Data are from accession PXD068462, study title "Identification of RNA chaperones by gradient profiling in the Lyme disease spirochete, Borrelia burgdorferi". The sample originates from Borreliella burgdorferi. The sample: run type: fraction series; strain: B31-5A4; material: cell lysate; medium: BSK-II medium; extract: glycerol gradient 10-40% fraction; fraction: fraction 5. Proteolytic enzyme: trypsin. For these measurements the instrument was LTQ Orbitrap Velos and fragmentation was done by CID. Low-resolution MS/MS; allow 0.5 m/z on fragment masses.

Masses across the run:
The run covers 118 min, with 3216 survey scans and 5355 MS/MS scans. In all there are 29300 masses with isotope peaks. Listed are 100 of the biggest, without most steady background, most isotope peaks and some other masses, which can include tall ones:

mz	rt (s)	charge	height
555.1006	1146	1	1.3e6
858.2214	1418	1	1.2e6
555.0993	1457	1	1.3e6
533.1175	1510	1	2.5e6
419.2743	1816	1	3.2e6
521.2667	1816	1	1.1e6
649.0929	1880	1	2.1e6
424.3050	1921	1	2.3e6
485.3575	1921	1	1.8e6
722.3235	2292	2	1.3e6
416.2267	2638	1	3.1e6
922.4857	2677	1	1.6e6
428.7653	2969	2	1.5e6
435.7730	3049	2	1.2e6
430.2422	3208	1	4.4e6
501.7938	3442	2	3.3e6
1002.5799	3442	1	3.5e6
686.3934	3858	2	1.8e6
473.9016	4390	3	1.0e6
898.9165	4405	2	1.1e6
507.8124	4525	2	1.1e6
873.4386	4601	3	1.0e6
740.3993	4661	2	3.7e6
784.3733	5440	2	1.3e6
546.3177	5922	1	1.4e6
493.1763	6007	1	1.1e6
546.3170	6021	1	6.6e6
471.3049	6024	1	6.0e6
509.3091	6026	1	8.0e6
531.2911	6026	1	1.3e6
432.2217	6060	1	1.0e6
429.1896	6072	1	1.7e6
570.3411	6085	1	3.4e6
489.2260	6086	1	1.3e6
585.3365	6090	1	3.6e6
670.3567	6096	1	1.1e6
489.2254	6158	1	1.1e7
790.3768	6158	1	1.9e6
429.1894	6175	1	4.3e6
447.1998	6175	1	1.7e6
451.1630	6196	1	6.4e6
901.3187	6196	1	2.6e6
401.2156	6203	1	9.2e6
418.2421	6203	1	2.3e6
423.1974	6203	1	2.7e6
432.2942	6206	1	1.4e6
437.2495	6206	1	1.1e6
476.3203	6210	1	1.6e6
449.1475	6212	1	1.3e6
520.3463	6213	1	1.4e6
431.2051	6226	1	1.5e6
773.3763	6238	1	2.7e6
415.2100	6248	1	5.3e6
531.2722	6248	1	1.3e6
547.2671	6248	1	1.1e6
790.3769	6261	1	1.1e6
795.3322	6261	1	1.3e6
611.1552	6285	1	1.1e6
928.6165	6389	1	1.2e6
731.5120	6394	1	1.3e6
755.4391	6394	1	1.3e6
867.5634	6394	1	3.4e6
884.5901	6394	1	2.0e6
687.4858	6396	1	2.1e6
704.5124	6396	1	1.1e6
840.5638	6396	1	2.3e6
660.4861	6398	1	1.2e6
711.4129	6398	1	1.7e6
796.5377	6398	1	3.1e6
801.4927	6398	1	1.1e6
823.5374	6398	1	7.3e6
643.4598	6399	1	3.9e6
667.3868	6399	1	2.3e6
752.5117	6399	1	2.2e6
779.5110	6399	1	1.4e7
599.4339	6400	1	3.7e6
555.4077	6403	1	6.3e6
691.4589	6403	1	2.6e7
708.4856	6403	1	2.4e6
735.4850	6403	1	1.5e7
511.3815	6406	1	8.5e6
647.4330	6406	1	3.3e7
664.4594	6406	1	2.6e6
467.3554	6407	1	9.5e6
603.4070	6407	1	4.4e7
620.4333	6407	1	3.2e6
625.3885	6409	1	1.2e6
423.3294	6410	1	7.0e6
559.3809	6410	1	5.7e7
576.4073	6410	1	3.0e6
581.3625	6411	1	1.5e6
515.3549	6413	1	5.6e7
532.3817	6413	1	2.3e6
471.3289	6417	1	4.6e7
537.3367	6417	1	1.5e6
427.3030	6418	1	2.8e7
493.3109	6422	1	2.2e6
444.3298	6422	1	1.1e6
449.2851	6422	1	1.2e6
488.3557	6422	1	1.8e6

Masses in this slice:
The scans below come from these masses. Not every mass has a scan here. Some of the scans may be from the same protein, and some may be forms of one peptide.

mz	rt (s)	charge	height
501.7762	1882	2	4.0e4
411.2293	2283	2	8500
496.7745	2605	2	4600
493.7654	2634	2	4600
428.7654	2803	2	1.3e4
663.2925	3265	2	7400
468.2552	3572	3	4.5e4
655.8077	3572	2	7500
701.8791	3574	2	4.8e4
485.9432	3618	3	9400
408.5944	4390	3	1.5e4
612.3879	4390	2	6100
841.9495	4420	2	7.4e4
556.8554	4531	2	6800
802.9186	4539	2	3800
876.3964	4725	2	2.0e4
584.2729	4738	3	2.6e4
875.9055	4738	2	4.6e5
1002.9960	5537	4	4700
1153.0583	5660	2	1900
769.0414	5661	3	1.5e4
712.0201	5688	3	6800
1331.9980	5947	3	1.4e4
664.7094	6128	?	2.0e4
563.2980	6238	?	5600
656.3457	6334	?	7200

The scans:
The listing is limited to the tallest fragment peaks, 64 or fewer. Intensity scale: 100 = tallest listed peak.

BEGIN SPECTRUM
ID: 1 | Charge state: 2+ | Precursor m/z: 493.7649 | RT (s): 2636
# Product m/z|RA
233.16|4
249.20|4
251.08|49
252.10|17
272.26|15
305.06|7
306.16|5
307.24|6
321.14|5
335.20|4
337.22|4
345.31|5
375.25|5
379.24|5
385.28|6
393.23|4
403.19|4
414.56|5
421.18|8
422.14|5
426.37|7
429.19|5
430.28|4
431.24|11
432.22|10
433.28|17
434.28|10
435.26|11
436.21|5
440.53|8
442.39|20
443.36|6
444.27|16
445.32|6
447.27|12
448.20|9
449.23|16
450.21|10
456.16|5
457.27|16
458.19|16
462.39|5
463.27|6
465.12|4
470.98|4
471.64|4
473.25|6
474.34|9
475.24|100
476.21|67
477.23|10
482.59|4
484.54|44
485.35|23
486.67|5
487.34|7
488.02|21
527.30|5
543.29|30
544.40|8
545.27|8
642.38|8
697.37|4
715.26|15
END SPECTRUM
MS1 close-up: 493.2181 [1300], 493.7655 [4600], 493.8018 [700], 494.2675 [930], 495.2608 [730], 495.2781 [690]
Peak labels: 272.26 y2, 345.31 b4, 385.28 y3, 442.39 y4, 443.36 y4 isotope, 444.27 b5, 445.32 b5 isotope, 484.54 precursor-H2O 2+, 527.30 b6-H2O, 543.29 y5, 544.40 y5 isotope, 545.27 b6, 642.38 y6, 697.37 b8-H2O, 715.26 b8
Proposed peptide: GTDAVTGLPR (99%)
From: Cell shape-determining protein MreB (mreB, O51657)

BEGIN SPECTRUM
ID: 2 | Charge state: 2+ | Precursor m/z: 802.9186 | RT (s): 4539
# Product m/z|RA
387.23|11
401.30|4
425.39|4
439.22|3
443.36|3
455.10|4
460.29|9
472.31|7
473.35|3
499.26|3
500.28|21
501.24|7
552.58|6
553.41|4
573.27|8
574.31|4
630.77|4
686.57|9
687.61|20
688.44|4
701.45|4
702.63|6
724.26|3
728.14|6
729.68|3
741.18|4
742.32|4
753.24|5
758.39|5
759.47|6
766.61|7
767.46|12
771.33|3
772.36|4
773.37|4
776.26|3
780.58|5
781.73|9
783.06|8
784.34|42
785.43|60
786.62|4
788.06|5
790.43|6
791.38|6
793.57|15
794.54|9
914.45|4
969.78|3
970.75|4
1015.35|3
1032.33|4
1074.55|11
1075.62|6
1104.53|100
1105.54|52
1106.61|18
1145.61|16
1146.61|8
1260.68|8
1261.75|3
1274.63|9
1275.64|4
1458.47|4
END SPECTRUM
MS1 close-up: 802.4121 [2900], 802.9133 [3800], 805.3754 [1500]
Peak labels: no ion series assigned
Proposed peptide: unidentified

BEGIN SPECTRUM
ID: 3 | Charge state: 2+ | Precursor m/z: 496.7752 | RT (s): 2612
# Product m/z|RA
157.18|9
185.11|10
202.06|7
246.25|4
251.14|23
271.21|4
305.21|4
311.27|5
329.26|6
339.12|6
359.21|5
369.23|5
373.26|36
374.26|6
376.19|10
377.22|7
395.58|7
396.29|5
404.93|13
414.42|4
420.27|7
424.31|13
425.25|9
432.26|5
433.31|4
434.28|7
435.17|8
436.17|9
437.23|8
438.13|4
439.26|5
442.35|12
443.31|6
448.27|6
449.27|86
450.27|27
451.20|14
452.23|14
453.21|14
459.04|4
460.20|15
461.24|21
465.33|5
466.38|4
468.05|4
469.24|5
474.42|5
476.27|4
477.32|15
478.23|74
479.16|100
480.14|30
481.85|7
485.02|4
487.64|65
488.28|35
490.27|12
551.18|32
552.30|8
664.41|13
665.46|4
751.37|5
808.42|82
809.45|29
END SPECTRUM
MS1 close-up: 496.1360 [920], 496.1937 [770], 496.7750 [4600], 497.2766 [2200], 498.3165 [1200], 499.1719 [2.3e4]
Peak labels: 157.18 a2, 185.11 b2, 246.25 y2, 311.27 b4-H2O, 376.19 y7 2+, 404.93 y8 2+, 424.31 b5-H2O, 442.35 b5, 461.24 y9 2+, 476.27 y4-H2O, 477.32 y4-NH3, 487.64 precursor-H2O 2+, 551.18 y5, 552.30 y5 isotope, 664.41 y6, 665.46 y6 isotope, 751.37 y7, 808.42 y8, 809.45 y8 isotope
Proposed peptide: AIGSIGM(+15.99)TVK (90%)
From: Small ribosomal subunit protein uS11 (rpsK, O51454)

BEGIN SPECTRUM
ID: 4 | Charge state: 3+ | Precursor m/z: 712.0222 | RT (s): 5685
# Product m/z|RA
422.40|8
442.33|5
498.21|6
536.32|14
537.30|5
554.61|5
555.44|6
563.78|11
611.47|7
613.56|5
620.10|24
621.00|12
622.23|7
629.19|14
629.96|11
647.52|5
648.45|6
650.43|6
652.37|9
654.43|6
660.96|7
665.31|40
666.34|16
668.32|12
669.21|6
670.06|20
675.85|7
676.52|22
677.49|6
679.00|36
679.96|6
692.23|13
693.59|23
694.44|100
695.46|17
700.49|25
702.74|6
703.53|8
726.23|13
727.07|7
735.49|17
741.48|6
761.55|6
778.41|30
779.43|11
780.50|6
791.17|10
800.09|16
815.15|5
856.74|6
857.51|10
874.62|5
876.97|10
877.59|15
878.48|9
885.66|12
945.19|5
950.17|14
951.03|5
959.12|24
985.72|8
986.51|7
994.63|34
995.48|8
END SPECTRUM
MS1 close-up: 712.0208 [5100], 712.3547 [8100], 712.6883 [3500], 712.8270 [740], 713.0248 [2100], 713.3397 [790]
Peak labels: 536.32 y5, 537.30 y5 isotope, 563.78 b11 2+, 620.10 y11 2+, 629.19 b12 2+, 665.31 y6, 666.34 y6 isotope, 670.06 b13-H2O 2+, 676.52 y12 2+, 679.00 b13 2+, 735.49 b14 2+, 778.41 y7, 779.43 y7 isotope, 800.09 b15 2+, 877.59 y8, 885.66 b17 2+, 950.17 b18-H2O 2+, 959.12 b18 2+, 994.63 b19 2+
Proposed peptide: SHSSIVDGLETMVLENGFAK (99%)
From: Glyceraldehyde-3-phosphate dehydrogenase (gap, P46795)

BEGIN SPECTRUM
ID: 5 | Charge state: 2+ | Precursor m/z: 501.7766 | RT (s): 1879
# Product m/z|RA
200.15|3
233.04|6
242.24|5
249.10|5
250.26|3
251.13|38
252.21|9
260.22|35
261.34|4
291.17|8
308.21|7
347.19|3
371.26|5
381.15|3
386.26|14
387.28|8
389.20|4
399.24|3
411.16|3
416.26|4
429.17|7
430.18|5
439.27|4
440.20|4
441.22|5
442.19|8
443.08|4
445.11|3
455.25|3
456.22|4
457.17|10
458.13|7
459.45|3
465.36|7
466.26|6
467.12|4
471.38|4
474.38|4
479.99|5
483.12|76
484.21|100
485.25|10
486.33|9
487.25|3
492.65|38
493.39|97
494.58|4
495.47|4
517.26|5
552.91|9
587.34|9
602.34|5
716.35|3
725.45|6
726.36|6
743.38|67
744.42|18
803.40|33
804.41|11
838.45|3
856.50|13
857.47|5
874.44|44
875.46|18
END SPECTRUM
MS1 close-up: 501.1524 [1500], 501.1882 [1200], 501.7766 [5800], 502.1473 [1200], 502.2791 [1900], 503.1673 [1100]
Peak labels: 200.15 b2, 242.24 y2-H2O, 260.22 y2, 371.26 y3-H2O, 389.20 y3, 399.24 b4-NH3, 416.26 b4, 486.33 y4, 487.25 y4 isotope, 492.65 precursor-H2O 2+, 517.26 b5, 587.34 y5, 716.35 y6, 725.45 b7-H2O, 743.38 b7, 744.42 b7 isotope, 803.40 y7, 804.41 y7 isotope, 838.45 b8-H2O, 856.50 b8, 874.44 y8, 875.46 y8 isotope
Proposed peptide: KASETPELK (99%)
From: Glyceraldehyde-3-phosphate dehydrogenase (gap, P46795)

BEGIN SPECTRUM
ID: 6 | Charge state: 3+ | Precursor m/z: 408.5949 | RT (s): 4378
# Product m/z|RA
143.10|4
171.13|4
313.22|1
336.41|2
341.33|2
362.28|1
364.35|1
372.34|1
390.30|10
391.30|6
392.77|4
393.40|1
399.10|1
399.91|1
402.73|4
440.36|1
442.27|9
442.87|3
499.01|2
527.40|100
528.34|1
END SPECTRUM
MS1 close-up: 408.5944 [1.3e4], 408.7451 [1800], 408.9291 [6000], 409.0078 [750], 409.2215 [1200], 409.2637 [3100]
Peak labels: 143.10 a2, 171.13 b2, 390.30 b8 2+, 392.77 y7 2+, 402.73 precursor-H2O 3+, 442.27 y8 2+, 499.01 y9 2+, 527.40 y10 2+
Proposed peptide: AVGLVLPELKGK (90%)
From: Glyceraldehyde-3-phosphate dehydrogenase (gap, P46795)

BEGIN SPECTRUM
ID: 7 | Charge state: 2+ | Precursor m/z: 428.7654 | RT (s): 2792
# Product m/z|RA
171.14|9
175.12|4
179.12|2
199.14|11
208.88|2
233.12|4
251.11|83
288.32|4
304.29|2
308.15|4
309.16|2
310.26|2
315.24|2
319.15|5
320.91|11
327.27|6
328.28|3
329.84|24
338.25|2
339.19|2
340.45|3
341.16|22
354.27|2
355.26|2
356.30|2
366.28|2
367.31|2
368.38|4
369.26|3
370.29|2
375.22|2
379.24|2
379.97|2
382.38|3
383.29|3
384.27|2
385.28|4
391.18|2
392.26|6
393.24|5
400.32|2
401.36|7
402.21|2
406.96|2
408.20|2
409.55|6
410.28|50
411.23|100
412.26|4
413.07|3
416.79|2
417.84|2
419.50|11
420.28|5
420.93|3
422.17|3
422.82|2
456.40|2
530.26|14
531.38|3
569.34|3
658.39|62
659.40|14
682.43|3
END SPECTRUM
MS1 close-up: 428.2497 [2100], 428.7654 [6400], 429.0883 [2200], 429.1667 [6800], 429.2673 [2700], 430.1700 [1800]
Peak labels: 171.14 a2, 175.12 y1, 199.14 b2, 288.32 y2, 320.91 y5-H2O 2+, 327.27 b3, 329.84 y5 2+, 401.36 y3, 402.21 y3 isotope, 419.50 precursor-H2O 2+, 530.26 y4, 531.38 y4 isotope, 569.34 b5, 658.39 y5, 659.40 y5 isotope, 682.43 b6
Proposed peptide: VVQEILR (99%)
From: adenosylhomocysteine nucleosidase (bgp, Q9F952)

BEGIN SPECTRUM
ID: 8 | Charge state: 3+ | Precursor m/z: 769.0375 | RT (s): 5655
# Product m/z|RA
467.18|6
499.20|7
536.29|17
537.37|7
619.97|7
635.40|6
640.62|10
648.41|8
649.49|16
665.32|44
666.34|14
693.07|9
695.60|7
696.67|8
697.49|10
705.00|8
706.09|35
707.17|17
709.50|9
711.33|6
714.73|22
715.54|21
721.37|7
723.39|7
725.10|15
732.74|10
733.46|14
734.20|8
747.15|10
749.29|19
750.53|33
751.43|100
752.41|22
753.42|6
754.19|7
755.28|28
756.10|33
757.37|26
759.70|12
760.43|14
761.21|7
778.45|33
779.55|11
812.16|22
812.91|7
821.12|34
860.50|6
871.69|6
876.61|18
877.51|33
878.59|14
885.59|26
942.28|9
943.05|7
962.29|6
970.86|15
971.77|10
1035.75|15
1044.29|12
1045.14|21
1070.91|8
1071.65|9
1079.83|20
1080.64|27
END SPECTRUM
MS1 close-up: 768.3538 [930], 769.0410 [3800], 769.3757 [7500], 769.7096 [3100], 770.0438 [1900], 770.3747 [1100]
Against scan 4, this peptide measures about 171.05 Da heavier. The peaks in common include that scan's y5, y6, y7, y8 and y11 2+. Moved by the same mass, divided by the ion's charge: scan 4's b11 2+ to 649.49 (b13 2+ here), b12 2+ to 714.73 (b14 2+ here), b14 2+ to 821.12 (b16 2+ here), b15 2+ to 885.59 (b17 2+ here), b17 2+ to 970.86 (b19 2+ here).
Peak labels: 536.29 y5, 537.37 y5 isotope, 619.97 y11 2+, 648.41 y6-NH3, 649.49 b13 2+, 665.32 y6, 666.34 y6 isotope, 705.00 y13 2+, 706.09 b14-H2O 2+ or y20-H2O 3+, 714.73 b14 2+, 750.53 y21 3+, 760.43 y7-H2O, 778.45 y7, 779.55 y7 isotope, 812.16 y15 2+ or b16-H2O 2+, 821.12 b16 2+, 860.50 y8-NH3, 876.61 b17-H2O 2+, 877.51 y8, 878.59 y8 isotope, 885.59 b17 2+, 970.86 b19 2+
Proposed peptide: GNSHSSIVDGLETMVLENGFAK (90%)
From: Glyceraldehyde-3-phosphate dehydrogenase (gap, P46795)

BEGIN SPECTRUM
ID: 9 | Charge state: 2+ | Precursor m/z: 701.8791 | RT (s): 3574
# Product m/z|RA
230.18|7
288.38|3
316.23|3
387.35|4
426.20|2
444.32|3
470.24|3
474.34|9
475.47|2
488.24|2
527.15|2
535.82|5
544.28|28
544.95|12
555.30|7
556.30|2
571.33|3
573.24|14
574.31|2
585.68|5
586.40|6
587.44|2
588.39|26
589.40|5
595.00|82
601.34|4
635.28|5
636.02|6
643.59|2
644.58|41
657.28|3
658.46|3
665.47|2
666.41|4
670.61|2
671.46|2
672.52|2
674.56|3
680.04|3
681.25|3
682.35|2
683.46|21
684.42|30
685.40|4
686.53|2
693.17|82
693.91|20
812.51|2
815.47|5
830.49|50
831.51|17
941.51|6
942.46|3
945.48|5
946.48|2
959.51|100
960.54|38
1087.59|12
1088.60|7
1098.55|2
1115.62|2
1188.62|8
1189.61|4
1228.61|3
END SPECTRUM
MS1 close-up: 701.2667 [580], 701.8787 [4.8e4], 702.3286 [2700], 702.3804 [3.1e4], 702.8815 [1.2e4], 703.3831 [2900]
Peak labels: 316.23 b3, 387.35 y3, 426.20 b4-H2O, 444.32 b4, 474.34 y4, 475.47 y4 isotope, 544.28 y9 2+, 555.30 b5-H2O, 571.33 y5-NH3, 573.24 b5, 574.31 b5 isotope, 588.39 y5, 589.40 y5 isotope, 595.00 y10 2+, 644.58 y11 2+, 683.46 y6-H2O, 684.42 y6-NH3, 693.17 precursor-H2O 2+, 812.51 y7-H2O, 815.47 b7, 830.49 y7, 831.51 y7 isotope, 941.51 y8-H2O, 959.51 y8, 960.54 y8 isotope, 1087.59 y9, 1088.60 y9 isotope, 1098.55 b10-NH3, 1115.62 b10, 1188.62 y10, 1189.61 y10 isotope, 1228.61 b11
Proposed peptide: DVTKEEINSVLR (99%)
From: Glyceraldehyde-3-phosphate dehydrogenase (gap, P46795)

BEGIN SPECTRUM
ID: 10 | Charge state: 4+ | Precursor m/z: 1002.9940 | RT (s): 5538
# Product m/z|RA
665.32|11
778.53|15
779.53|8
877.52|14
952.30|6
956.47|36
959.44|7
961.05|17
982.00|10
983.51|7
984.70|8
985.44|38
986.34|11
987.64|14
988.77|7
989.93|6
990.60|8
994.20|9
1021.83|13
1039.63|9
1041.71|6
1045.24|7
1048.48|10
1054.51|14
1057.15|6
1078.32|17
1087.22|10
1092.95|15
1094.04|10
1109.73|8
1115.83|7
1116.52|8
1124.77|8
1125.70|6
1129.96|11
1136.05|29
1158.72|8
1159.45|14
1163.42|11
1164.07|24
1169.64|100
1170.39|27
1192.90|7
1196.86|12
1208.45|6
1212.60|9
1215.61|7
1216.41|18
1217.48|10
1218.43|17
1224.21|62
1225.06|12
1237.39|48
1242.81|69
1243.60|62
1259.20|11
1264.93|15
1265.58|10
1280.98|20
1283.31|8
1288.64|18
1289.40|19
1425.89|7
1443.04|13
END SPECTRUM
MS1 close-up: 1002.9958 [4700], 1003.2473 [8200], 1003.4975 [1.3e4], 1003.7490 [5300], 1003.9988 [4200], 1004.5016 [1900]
Against scan 8, this peptide measures about 1703.86 Da heavier. The peaks in common include that scan's y6, y7 and y8.
Peak labels: 665.32 y6, 778.53 y7, 779.53 y7 isotope, 877.52 y8, 1054.51 y30 3+, 1169.64 y33 3+, 1196.86 b34 3+, 1242.81 y35 3+, 1264.93 b36 3+, 1288.64 b37 3+, 1443.04 b28 2+
Proposed peptide: GILGYTEDPIVSSDIKGNSHSSIVDGLETM(+15.99)VLENGFAK (85%); alternatively GILGYTEDPIVSSDIKGNSH(+15.99)SSIVDGLETMVLENGFAK (5%)
The site of the modification is ambiguous.
From: Glyceraldehyde-3-phosphate dehydrogenase (gap, P46795)

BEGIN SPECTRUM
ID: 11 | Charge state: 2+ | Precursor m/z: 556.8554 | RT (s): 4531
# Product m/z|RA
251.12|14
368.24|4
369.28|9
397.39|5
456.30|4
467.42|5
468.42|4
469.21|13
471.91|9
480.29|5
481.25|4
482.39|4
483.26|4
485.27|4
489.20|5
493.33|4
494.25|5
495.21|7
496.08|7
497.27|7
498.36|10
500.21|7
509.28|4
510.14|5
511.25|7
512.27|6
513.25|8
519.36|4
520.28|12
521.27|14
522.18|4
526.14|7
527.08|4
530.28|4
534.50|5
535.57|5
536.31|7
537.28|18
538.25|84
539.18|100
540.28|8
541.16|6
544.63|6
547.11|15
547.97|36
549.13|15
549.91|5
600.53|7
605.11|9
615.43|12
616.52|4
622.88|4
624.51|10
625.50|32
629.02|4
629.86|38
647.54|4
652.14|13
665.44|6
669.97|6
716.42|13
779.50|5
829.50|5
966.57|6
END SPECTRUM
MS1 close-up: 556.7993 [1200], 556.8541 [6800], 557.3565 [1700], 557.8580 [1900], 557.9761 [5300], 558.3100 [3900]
Peak labels: 369.28 a4, 397.39 b4, 471.91 y10 2+, 480.29 b5-H2O, 498.36 b5, 537.28 b6-H2O, 547.97 precursor-H2O 2+, 615.43 y7, 616.52 y7 isotope, 716.42 y8, 829.50 y9, 966.57 b11
Proposed peptide: GIILTGGGALLK (90%)
From: Cell shape-determining protein MreB (mreB, O51657)

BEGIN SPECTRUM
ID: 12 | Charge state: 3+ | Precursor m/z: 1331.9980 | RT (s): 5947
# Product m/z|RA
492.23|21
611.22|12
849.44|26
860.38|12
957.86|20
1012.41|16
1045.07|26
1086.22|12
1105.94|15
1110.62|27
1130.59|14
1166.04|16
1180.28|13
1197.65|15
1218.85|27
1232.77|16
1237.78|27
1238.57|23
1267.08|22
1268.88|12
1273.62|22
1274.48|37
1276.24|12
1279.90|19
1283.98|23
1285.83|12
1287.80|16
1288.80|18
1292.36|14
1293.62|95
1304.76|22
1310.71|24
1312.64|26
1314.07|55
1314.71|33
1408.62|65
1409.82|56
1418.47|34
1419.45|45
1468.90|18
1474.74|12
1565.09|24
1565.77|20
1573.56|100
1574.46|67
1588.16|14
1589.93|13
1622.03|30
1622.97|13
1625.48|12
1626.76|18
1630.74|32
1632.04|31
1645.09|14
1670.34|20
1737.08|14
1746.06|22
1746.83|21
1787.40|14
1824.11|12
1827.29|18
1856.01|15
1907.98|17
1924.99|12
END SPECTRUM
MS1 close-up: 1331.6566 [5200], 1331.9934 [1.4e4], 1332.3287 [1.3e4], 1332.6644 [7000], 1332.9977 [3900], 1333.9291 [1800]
Peak labels: 849.44 b8, 1086.22 b21 2+, 1110.62 y10, 1130.59 a11 or y32 3+, 1218.85 y34 3+, 1237.78 y35 3+, 1274.48 y24 2+, 1293.62 b25 2+, 1304.76 a13, 1314.71 b13-H2O, 1418.47 y27 2+, 1573.56 y30 2+, 1622.03 y31-H2O 2+, 1630.74 y31 2+, 1737.08 y16 or y33-H2O 2+, 1746.06 y33 2+ or b17, 1824.11 y17, 1827.29 y34 2+, 1856.01 y35 2+
Proposed peptide: GILGYTEDPIVSSDIKGNSHSSIVDGLETMVLEN(+0.98)GFAK (15%); alternatively GILGYTEDPIVSSDIKGN(+0.98)SHSSIVDGLETMVLENGFAK (10%)
The site of the modification is ambiguous.
From: Glyceraldehyde-3-phosphate dehydrogenase (gap, P46795), if the peptide is right

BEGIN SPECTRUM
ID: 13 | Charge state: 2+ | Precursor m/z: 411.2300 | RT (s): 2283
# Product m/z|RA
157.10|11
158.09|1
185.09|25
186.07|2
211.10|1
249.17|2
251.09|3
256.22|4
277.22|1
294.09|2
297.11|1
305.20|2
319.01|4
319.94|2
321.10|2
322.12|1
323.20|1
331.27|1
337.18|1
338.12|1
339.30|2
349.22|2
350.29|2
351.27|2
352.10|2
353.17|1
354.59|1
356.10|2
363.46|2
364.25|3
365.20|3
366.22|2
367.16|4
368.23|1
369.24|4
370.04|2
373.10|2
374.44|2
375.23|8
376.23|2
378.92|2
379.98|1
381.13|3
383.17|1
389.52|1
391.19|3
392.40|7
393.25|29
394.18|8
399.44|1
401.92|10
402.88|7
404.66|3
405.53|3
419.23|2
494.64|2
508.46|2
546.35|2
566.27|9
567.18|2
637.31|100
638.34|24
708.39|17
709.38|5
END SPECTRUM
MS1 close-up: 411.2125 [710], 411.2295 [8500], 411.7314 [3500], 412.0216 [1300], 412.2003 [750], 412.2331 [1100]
Peak labels: 157.10 a2, 185.09 b2, 256.22 b3, 375.23 a4, 401.92 precursor-H2O 2+, 419.23 y4, 566.27 y5, 567.18 y5 isotope, 637.31 y6, 638.34 y6 isotope, 708.39 y7, 709.38 y7 isotope
Proposed peptide: IAAFNSAK (98%)
From: adenosylhomocysteine nucleosidase (bgp, Q9F952)

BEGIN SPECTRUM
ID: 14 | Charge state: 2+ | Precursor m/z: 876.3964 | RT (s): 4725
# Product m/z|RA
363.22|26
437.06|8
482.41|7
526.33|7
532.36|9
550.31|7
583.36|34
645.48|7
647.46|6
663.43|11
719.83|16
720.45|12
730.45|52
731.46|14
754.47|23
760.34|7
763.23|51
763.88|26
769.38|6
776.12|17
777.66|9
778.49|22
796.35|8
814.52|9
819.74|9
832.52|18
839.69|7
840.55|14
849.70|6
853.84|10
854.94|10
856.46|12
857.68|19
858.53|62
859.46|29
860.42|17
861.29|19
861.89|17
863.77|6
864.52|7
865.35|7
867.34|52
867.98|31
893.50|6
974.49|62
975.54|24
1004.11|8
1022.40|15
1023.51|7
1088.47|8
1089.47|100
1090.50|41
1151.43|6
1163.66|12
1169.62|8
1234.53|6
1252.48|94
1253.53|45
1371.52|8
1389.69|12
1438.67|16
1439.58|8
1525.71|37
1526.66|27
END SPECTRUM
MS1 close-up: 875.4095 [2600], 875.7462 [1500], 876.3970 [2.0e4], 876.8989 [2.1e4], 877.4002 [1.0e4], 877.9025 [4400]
Peak labels: 363.22 y3, 482.41 b4-H2O, 526.33 y4, 583.36 y5, 645.48 b5-H2O, 663.43 b5, 719.83 y11 2+, 730.45 y6, 731.46 y6 isotope, 754.47 y12-H2O 2+, 760.34 b6-H2O, 763.23 y12 2+, 778.49 b6, 859.46 y7, 860.42 y7 isotope, 867.34 precursor-H2O 2+, 893.50 b7, 974.49 y8, 975.54 y8 isotope, 1022.40 b8, 1023.51 b8 isotope, 1089.47 y9, 1090.50 y9 isotope, 1151.43 b9-H2O, 1169.62 b9, 1234.53 y10-H2O, 1252.48 y10, 1253.53 y10 isotope, 1389.69 b11, 1438.67 y11, 1439.58 y11 isotope, 1525.71 y12, 1526.66 y12 isotope
Proposed peptide: ILSWYDN(+0.98)EFGYSTR (99%)
From: Glyceraldehyde-3-phosphate dehydrogenase (gap, P46795)

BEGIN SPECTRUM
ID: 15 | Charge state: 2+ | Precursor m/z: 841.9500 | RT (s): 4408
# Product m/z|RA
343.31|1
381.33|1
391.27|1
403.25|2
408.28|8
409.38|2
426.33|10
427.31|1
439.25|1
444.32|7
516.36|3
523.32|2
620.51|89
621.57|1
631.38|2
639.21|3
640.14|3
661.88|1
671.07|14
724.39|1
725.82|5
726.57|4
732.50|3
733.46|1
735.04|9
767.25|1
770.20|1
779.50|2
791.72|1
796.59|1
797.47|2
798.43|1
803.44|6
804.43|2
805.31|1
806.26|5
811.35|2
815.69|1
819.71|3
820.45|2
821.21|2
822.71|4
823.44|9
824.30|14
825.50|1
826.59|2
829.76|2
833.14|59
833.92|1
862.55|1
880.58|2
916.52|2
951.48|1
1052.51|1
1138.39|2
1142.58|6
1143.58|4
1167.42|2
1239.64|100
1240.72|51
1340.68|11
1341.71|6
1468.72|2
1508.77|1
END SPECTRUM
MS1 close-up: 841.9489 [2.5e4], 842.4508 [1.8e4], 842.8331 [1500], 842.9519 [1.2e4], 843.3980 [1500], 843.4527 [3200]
Peak labels: 403.25 y3, 426.33 b5-H2O, 427.31 b5-H2O isotope, 444.32 b5, 516.36 y4, 620.51 y11 2+, 631.38 y5, 671.07 y12 2+, 732.50 y6, 733.46 y6 isotope, 735.04 y14 2+, 803.44 y7, 804.43 y7 isotope, 833.14 precursor-H2O 2+, 880.58 b9, 916.52 y8, 951.48 b10, 1142.58 y10, 1143.58 y10 isotope, 1239.64 y11, 1240.72 y11 isotope, 1340.68 y12, 1341.71 y12 isotope, 1468.72 y14, 1508.77 b15
Proposed peptide: TLGATPPELATDIVER (99%)
From: Cell shape-determining protein MreB (mreB, O51657)

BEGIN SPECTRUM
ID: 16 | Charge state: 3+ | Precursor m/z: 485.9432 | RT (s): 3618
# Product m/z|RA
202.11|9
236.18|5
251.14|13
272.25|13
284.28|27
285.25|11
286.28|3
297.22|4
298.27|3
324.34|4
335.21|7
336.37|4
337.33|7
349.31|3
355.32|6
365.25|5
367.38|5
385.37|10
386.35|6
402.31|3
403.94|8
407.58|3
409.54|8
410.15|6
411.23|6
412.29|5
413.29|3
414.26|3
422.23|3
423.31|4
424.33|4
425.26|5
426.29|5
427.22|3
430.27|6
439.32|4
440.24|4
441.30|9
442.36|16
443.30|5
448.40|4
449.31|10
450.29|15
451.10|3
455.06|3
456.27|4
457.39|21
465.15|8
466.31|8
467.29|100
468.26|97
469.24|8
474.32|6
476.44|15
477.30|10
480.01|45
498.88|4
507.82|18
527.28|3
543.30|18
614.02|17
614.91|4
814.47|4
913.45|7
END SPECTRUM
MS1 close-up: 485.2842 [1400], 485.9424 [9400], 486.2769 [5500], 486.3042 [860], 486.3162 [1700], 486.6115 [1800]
Compared with scan 1, the neutral mass is about 469.29 Da heavier. Shared peaks include scan 1's y2, y3, y4 and y5. Shifted by that mass: scan 1's b4 to 814.47 (b8 here).
Peak labels: 272.25 y2, 385.37 y3, 424.33 y4-H2O, 442.36 y4, 443.30 y4 isotope, 457.39 b9 2+, 480.01 precursor-H2O 3+, 507.82 b10 2+, 543.30 y5, 814.47 b8
Proposed peptide: IDIKGTDAVTGLPR (99%)
From: Cell shape-determining protein MreB (mreB, O51657)

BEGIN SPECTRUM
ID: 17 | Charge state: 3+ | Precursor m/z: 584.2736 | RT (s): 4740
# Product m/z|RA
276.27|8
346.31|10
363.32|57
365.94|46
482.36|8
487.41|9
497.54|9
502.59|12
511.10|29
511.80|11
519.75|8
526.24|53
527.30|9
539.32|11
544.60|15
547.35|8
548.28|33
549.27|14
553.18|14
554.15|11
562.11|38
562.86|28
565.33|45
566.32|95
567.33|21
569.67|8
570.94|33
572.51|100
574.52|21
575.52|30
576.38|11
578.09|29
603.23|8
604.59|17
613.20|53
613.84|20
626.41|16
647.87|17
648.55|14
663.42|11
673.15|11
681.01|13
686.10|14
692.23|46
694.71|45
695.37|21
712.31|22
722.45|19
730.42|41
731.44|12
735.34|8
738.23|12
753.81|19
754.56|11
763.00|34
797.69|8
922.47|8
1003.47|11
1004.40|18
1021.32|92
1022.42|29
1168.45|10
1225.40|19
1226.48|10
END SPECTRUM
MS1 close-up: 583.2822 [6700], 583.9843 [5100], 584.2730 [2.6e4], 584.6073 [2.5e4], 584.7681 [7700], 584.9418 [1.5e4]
Compared with scan 14, the neutral mass is about 0.98 Da lighter. Shared peaks include scan 14's b5, y3, y4, y6 and y12 2+.
Peak labels: 276.27 y2, 363.32 y3, 365.94 y6 2+, 482.36 b4-H2O, 487.41 y8 2+, 526.24 y4, 527.30 y4 isotope, 613.20 b10 2+, 626.41 y10 2+, 663.42 b5, 694.71 b11 2+, 712.31 y6-H2O, 730.42 y6, 731.44 y6 isotope, 738.23 b12 2+, 763.00 y12 2+, 1003.47 b8-H2O, 1021.32 b8, 1022.42 b8 isotope, 1168.45 b9, 1225.40 b10, 1226.48 b10 isotope
Proposed peptide: ILSWYDNEFGYSTR (99%)
From: Glyceraldehyde-3-phosphate dehydrogenase (gap, P46795)

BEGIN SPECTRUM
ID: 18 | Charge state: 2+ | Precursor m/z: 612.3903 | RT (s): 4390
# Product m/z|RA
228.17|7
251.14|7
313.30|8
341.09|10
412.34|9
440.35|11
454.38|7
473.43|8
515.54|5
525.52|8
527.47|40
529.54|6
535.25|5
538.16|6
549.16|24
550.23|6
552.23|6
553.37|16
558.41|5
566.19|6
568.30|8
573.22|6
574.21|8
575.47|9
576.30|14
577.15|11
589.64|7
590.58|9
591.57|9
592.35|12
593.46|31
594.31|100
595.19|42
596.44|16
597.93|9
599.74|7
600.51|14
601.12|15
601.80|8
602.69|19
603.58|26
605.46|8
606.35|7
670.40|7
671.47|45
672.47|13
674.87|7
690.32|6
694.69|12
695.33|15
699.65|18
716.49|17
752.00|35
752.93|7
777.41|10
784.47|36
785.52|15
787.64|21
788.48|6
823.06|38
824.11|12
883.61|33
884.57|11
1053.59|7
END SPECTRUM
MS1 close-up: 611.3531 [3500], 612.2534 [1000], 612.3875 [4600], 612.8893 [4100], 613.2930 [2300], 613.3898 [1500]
Peak labels: 228.17 b3, 313.30 a4, 341.09 b4, 412.34 a5, 440.35 b5, 527.47 y10 2+, 535.25 b6-H2O, 553.37 b6, 574.21 y5, 603.58 precursor-H2O 2+, 671.47 y6, 672.47 y6 isotope, 784.47 y7, 785.52 y7 isotope, 883.61 y8, 884.57 y8 isotope, 1053.59 y10
Proposed peptide: AVGLVLPELKGK (99%)
From: Glyceraldehyde-3-phosphate dehydrogenase (gap, P46795)

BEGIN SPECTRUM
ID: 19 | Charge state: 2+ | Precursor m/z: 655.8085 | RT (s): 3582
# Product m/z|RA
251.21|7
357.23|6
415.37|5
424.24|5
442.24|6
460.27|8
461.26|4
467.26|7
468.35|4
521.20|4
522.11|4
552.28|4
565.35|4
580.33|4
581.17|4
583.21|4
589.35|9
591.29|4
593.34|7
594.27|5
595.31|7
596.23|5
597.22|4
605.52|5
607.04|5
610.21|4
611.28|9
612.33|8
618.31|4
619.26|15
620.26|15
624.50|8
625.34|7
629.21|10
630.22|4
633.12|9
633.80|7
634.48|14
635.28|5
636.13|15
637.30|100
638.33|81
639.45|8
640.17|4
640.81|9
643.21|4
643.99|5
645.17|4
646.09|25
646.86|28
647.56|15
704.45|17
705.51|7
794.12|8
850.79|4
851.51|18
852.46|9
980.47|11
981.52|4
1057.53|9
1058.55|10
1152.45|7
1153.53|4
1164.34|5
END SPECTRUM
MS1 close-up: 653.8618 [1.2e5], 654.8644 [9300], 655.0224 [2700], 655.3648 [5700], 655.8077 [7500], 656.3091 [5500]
Peak labels: 442.24 b5-H2O, 589.35 y5, 605.52 y11 2+, 646.86 precursor-H2O 2+, 704.45 y6, 705.51 y6 isotope, 851.51 y7, 852.46 y7 isotope, 980.47 y8, 981.52 y8 isotope, 1152.45 y10, 1153.53 y10 isotope
Proposed peptide: TGGDEFDESIIK (99%)
From: Cell shape-determining protein MreB (mreB, O51657)

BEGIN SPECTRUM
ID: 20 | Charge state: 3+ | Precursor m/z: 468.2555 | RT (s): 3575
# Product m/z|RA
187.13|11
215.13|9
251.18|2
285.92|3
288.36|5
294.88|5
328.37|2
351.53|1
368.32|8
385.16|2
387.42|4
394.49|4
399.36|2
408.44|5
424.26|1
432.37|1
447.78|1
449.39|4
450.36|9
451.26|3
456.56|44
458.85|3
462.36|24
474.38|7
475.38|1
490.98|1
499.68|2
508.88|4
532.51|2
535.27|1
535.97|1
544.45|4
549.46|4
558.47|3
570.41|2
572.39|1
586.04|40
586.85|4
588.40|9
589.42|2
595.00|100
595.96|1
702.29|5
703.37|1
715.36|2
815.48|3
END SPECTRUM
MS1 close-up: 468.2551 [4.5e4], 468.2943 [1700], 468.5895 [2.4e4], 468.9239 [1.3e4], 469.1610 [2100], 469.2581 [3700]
Same neutral mass as scan 9, at another charge and at about the same time. Shared peaks include that scan's b7, y3, y4, y5, y9 2+ and y10 2+.
Peak labels: 187.13 a2, 215.13 b2, 288.36 y2, 294.88 y5 2+, 387.42 y3, 399.36 b7-H2O 2+, 408.44 b7 2+, 456.56 b8-H2O 2+, 462.36 precursor-H2O 3+, 474.38 y4, 475.38 y4 isotope, 508.88 b9 2+, 544.45 y9 2+, 549.46 b10-H2O 2+, 558.47 b10 2+, 586.04 y10-H2O 2+, 588.40 y5, 589.42 y5 isotope, 595.00 y10 2+, 702.29 b6, 703.37 b6 isotope, 815.48 b7
Proposed peptide: DVTKEEINSVLR (99%)
From: Glyceraldehyde-3-phosphate dehydrogenase (gap, P46795)

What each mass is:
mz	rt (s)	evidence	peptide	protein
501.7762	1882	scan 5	KASETPELK	gap
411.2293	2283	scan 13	IAAFNSAK	bgp
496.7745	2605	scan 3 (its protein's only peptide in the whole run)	AIGSIGM(+15.99)TVK	rpsK (rests on one peptide)
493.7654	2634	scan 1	GTDAVTGLPR	mreB
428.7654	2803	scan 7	VVQEILR	bgp
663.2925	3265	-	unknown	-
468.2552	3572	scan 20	DVTKEEINSVLR	gap
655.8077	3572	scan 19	TGGDEFDESIIK	mreB
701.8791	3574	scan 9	DVTKEEINSVLR	gap
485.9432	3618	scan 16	IDIKGTDAVTGLPR	mreB
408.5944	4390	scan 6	AVGLVLPELKGK	gap
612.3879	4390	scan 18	AVGLVLPELKGK	gap
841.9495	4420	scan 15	TLGATPPELATDIVER	mreB
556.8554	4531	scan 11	GIILTGGGALLK	mreB
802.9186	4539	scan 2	unknown	-
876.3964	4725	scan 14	ILSWYDN(+0.98)EFGYSTR	gap
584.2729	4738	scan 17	ILSWYDNEFGYSTR	gap
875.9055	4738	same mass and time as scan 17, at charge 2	ILSWYDNEFGYSTR	gap
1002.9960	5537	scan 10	GILGYTEDPIVSSDIKGNSHSSIVDGLETM(+15.99)VLENGFAK (site uncertain)	gap
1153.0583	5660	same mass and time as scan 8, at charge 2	GNSHSSIVDGLETMVLENGFAK	gap
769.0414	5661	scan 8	GNSHSSIVDGLETMVLENGFAK	gap
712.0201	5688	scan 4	SHSSIVDGLETMVLENGFAK	gap
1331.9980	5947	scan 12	GILGYTEDPIVSSDIKGNSHSSIVDGLETMVLEN(+0.98)GFAK (only a guess)	gap, if the peptide is right
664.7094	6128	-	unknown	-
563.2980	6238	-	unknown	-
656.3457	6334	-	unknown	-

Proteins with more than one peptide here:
- Scans 1, 11, 15, 16 and 19: 5 peptides of Cell shape-determining protein MreB (mreB, O51657). These scans cover residues 184-195, 232-245 and 272-299 of its 349 residues.
- Scans 4, 5, 6, 8, 9, 10, 14, 17, 18 and 20: 7 peptides of Glyceraldehyde-3-phosphate dehydrogenase (gap, P46795). These scans cover residues 216-227 and 253-325 of its 335 residues. Scan 12 may belong here too.
- Scans 7 and 13: 2 peptides of adenosylhomocysteine nucleosidase (bgp, Q9F952). These scans cover residues 249-263 of its 265 residues.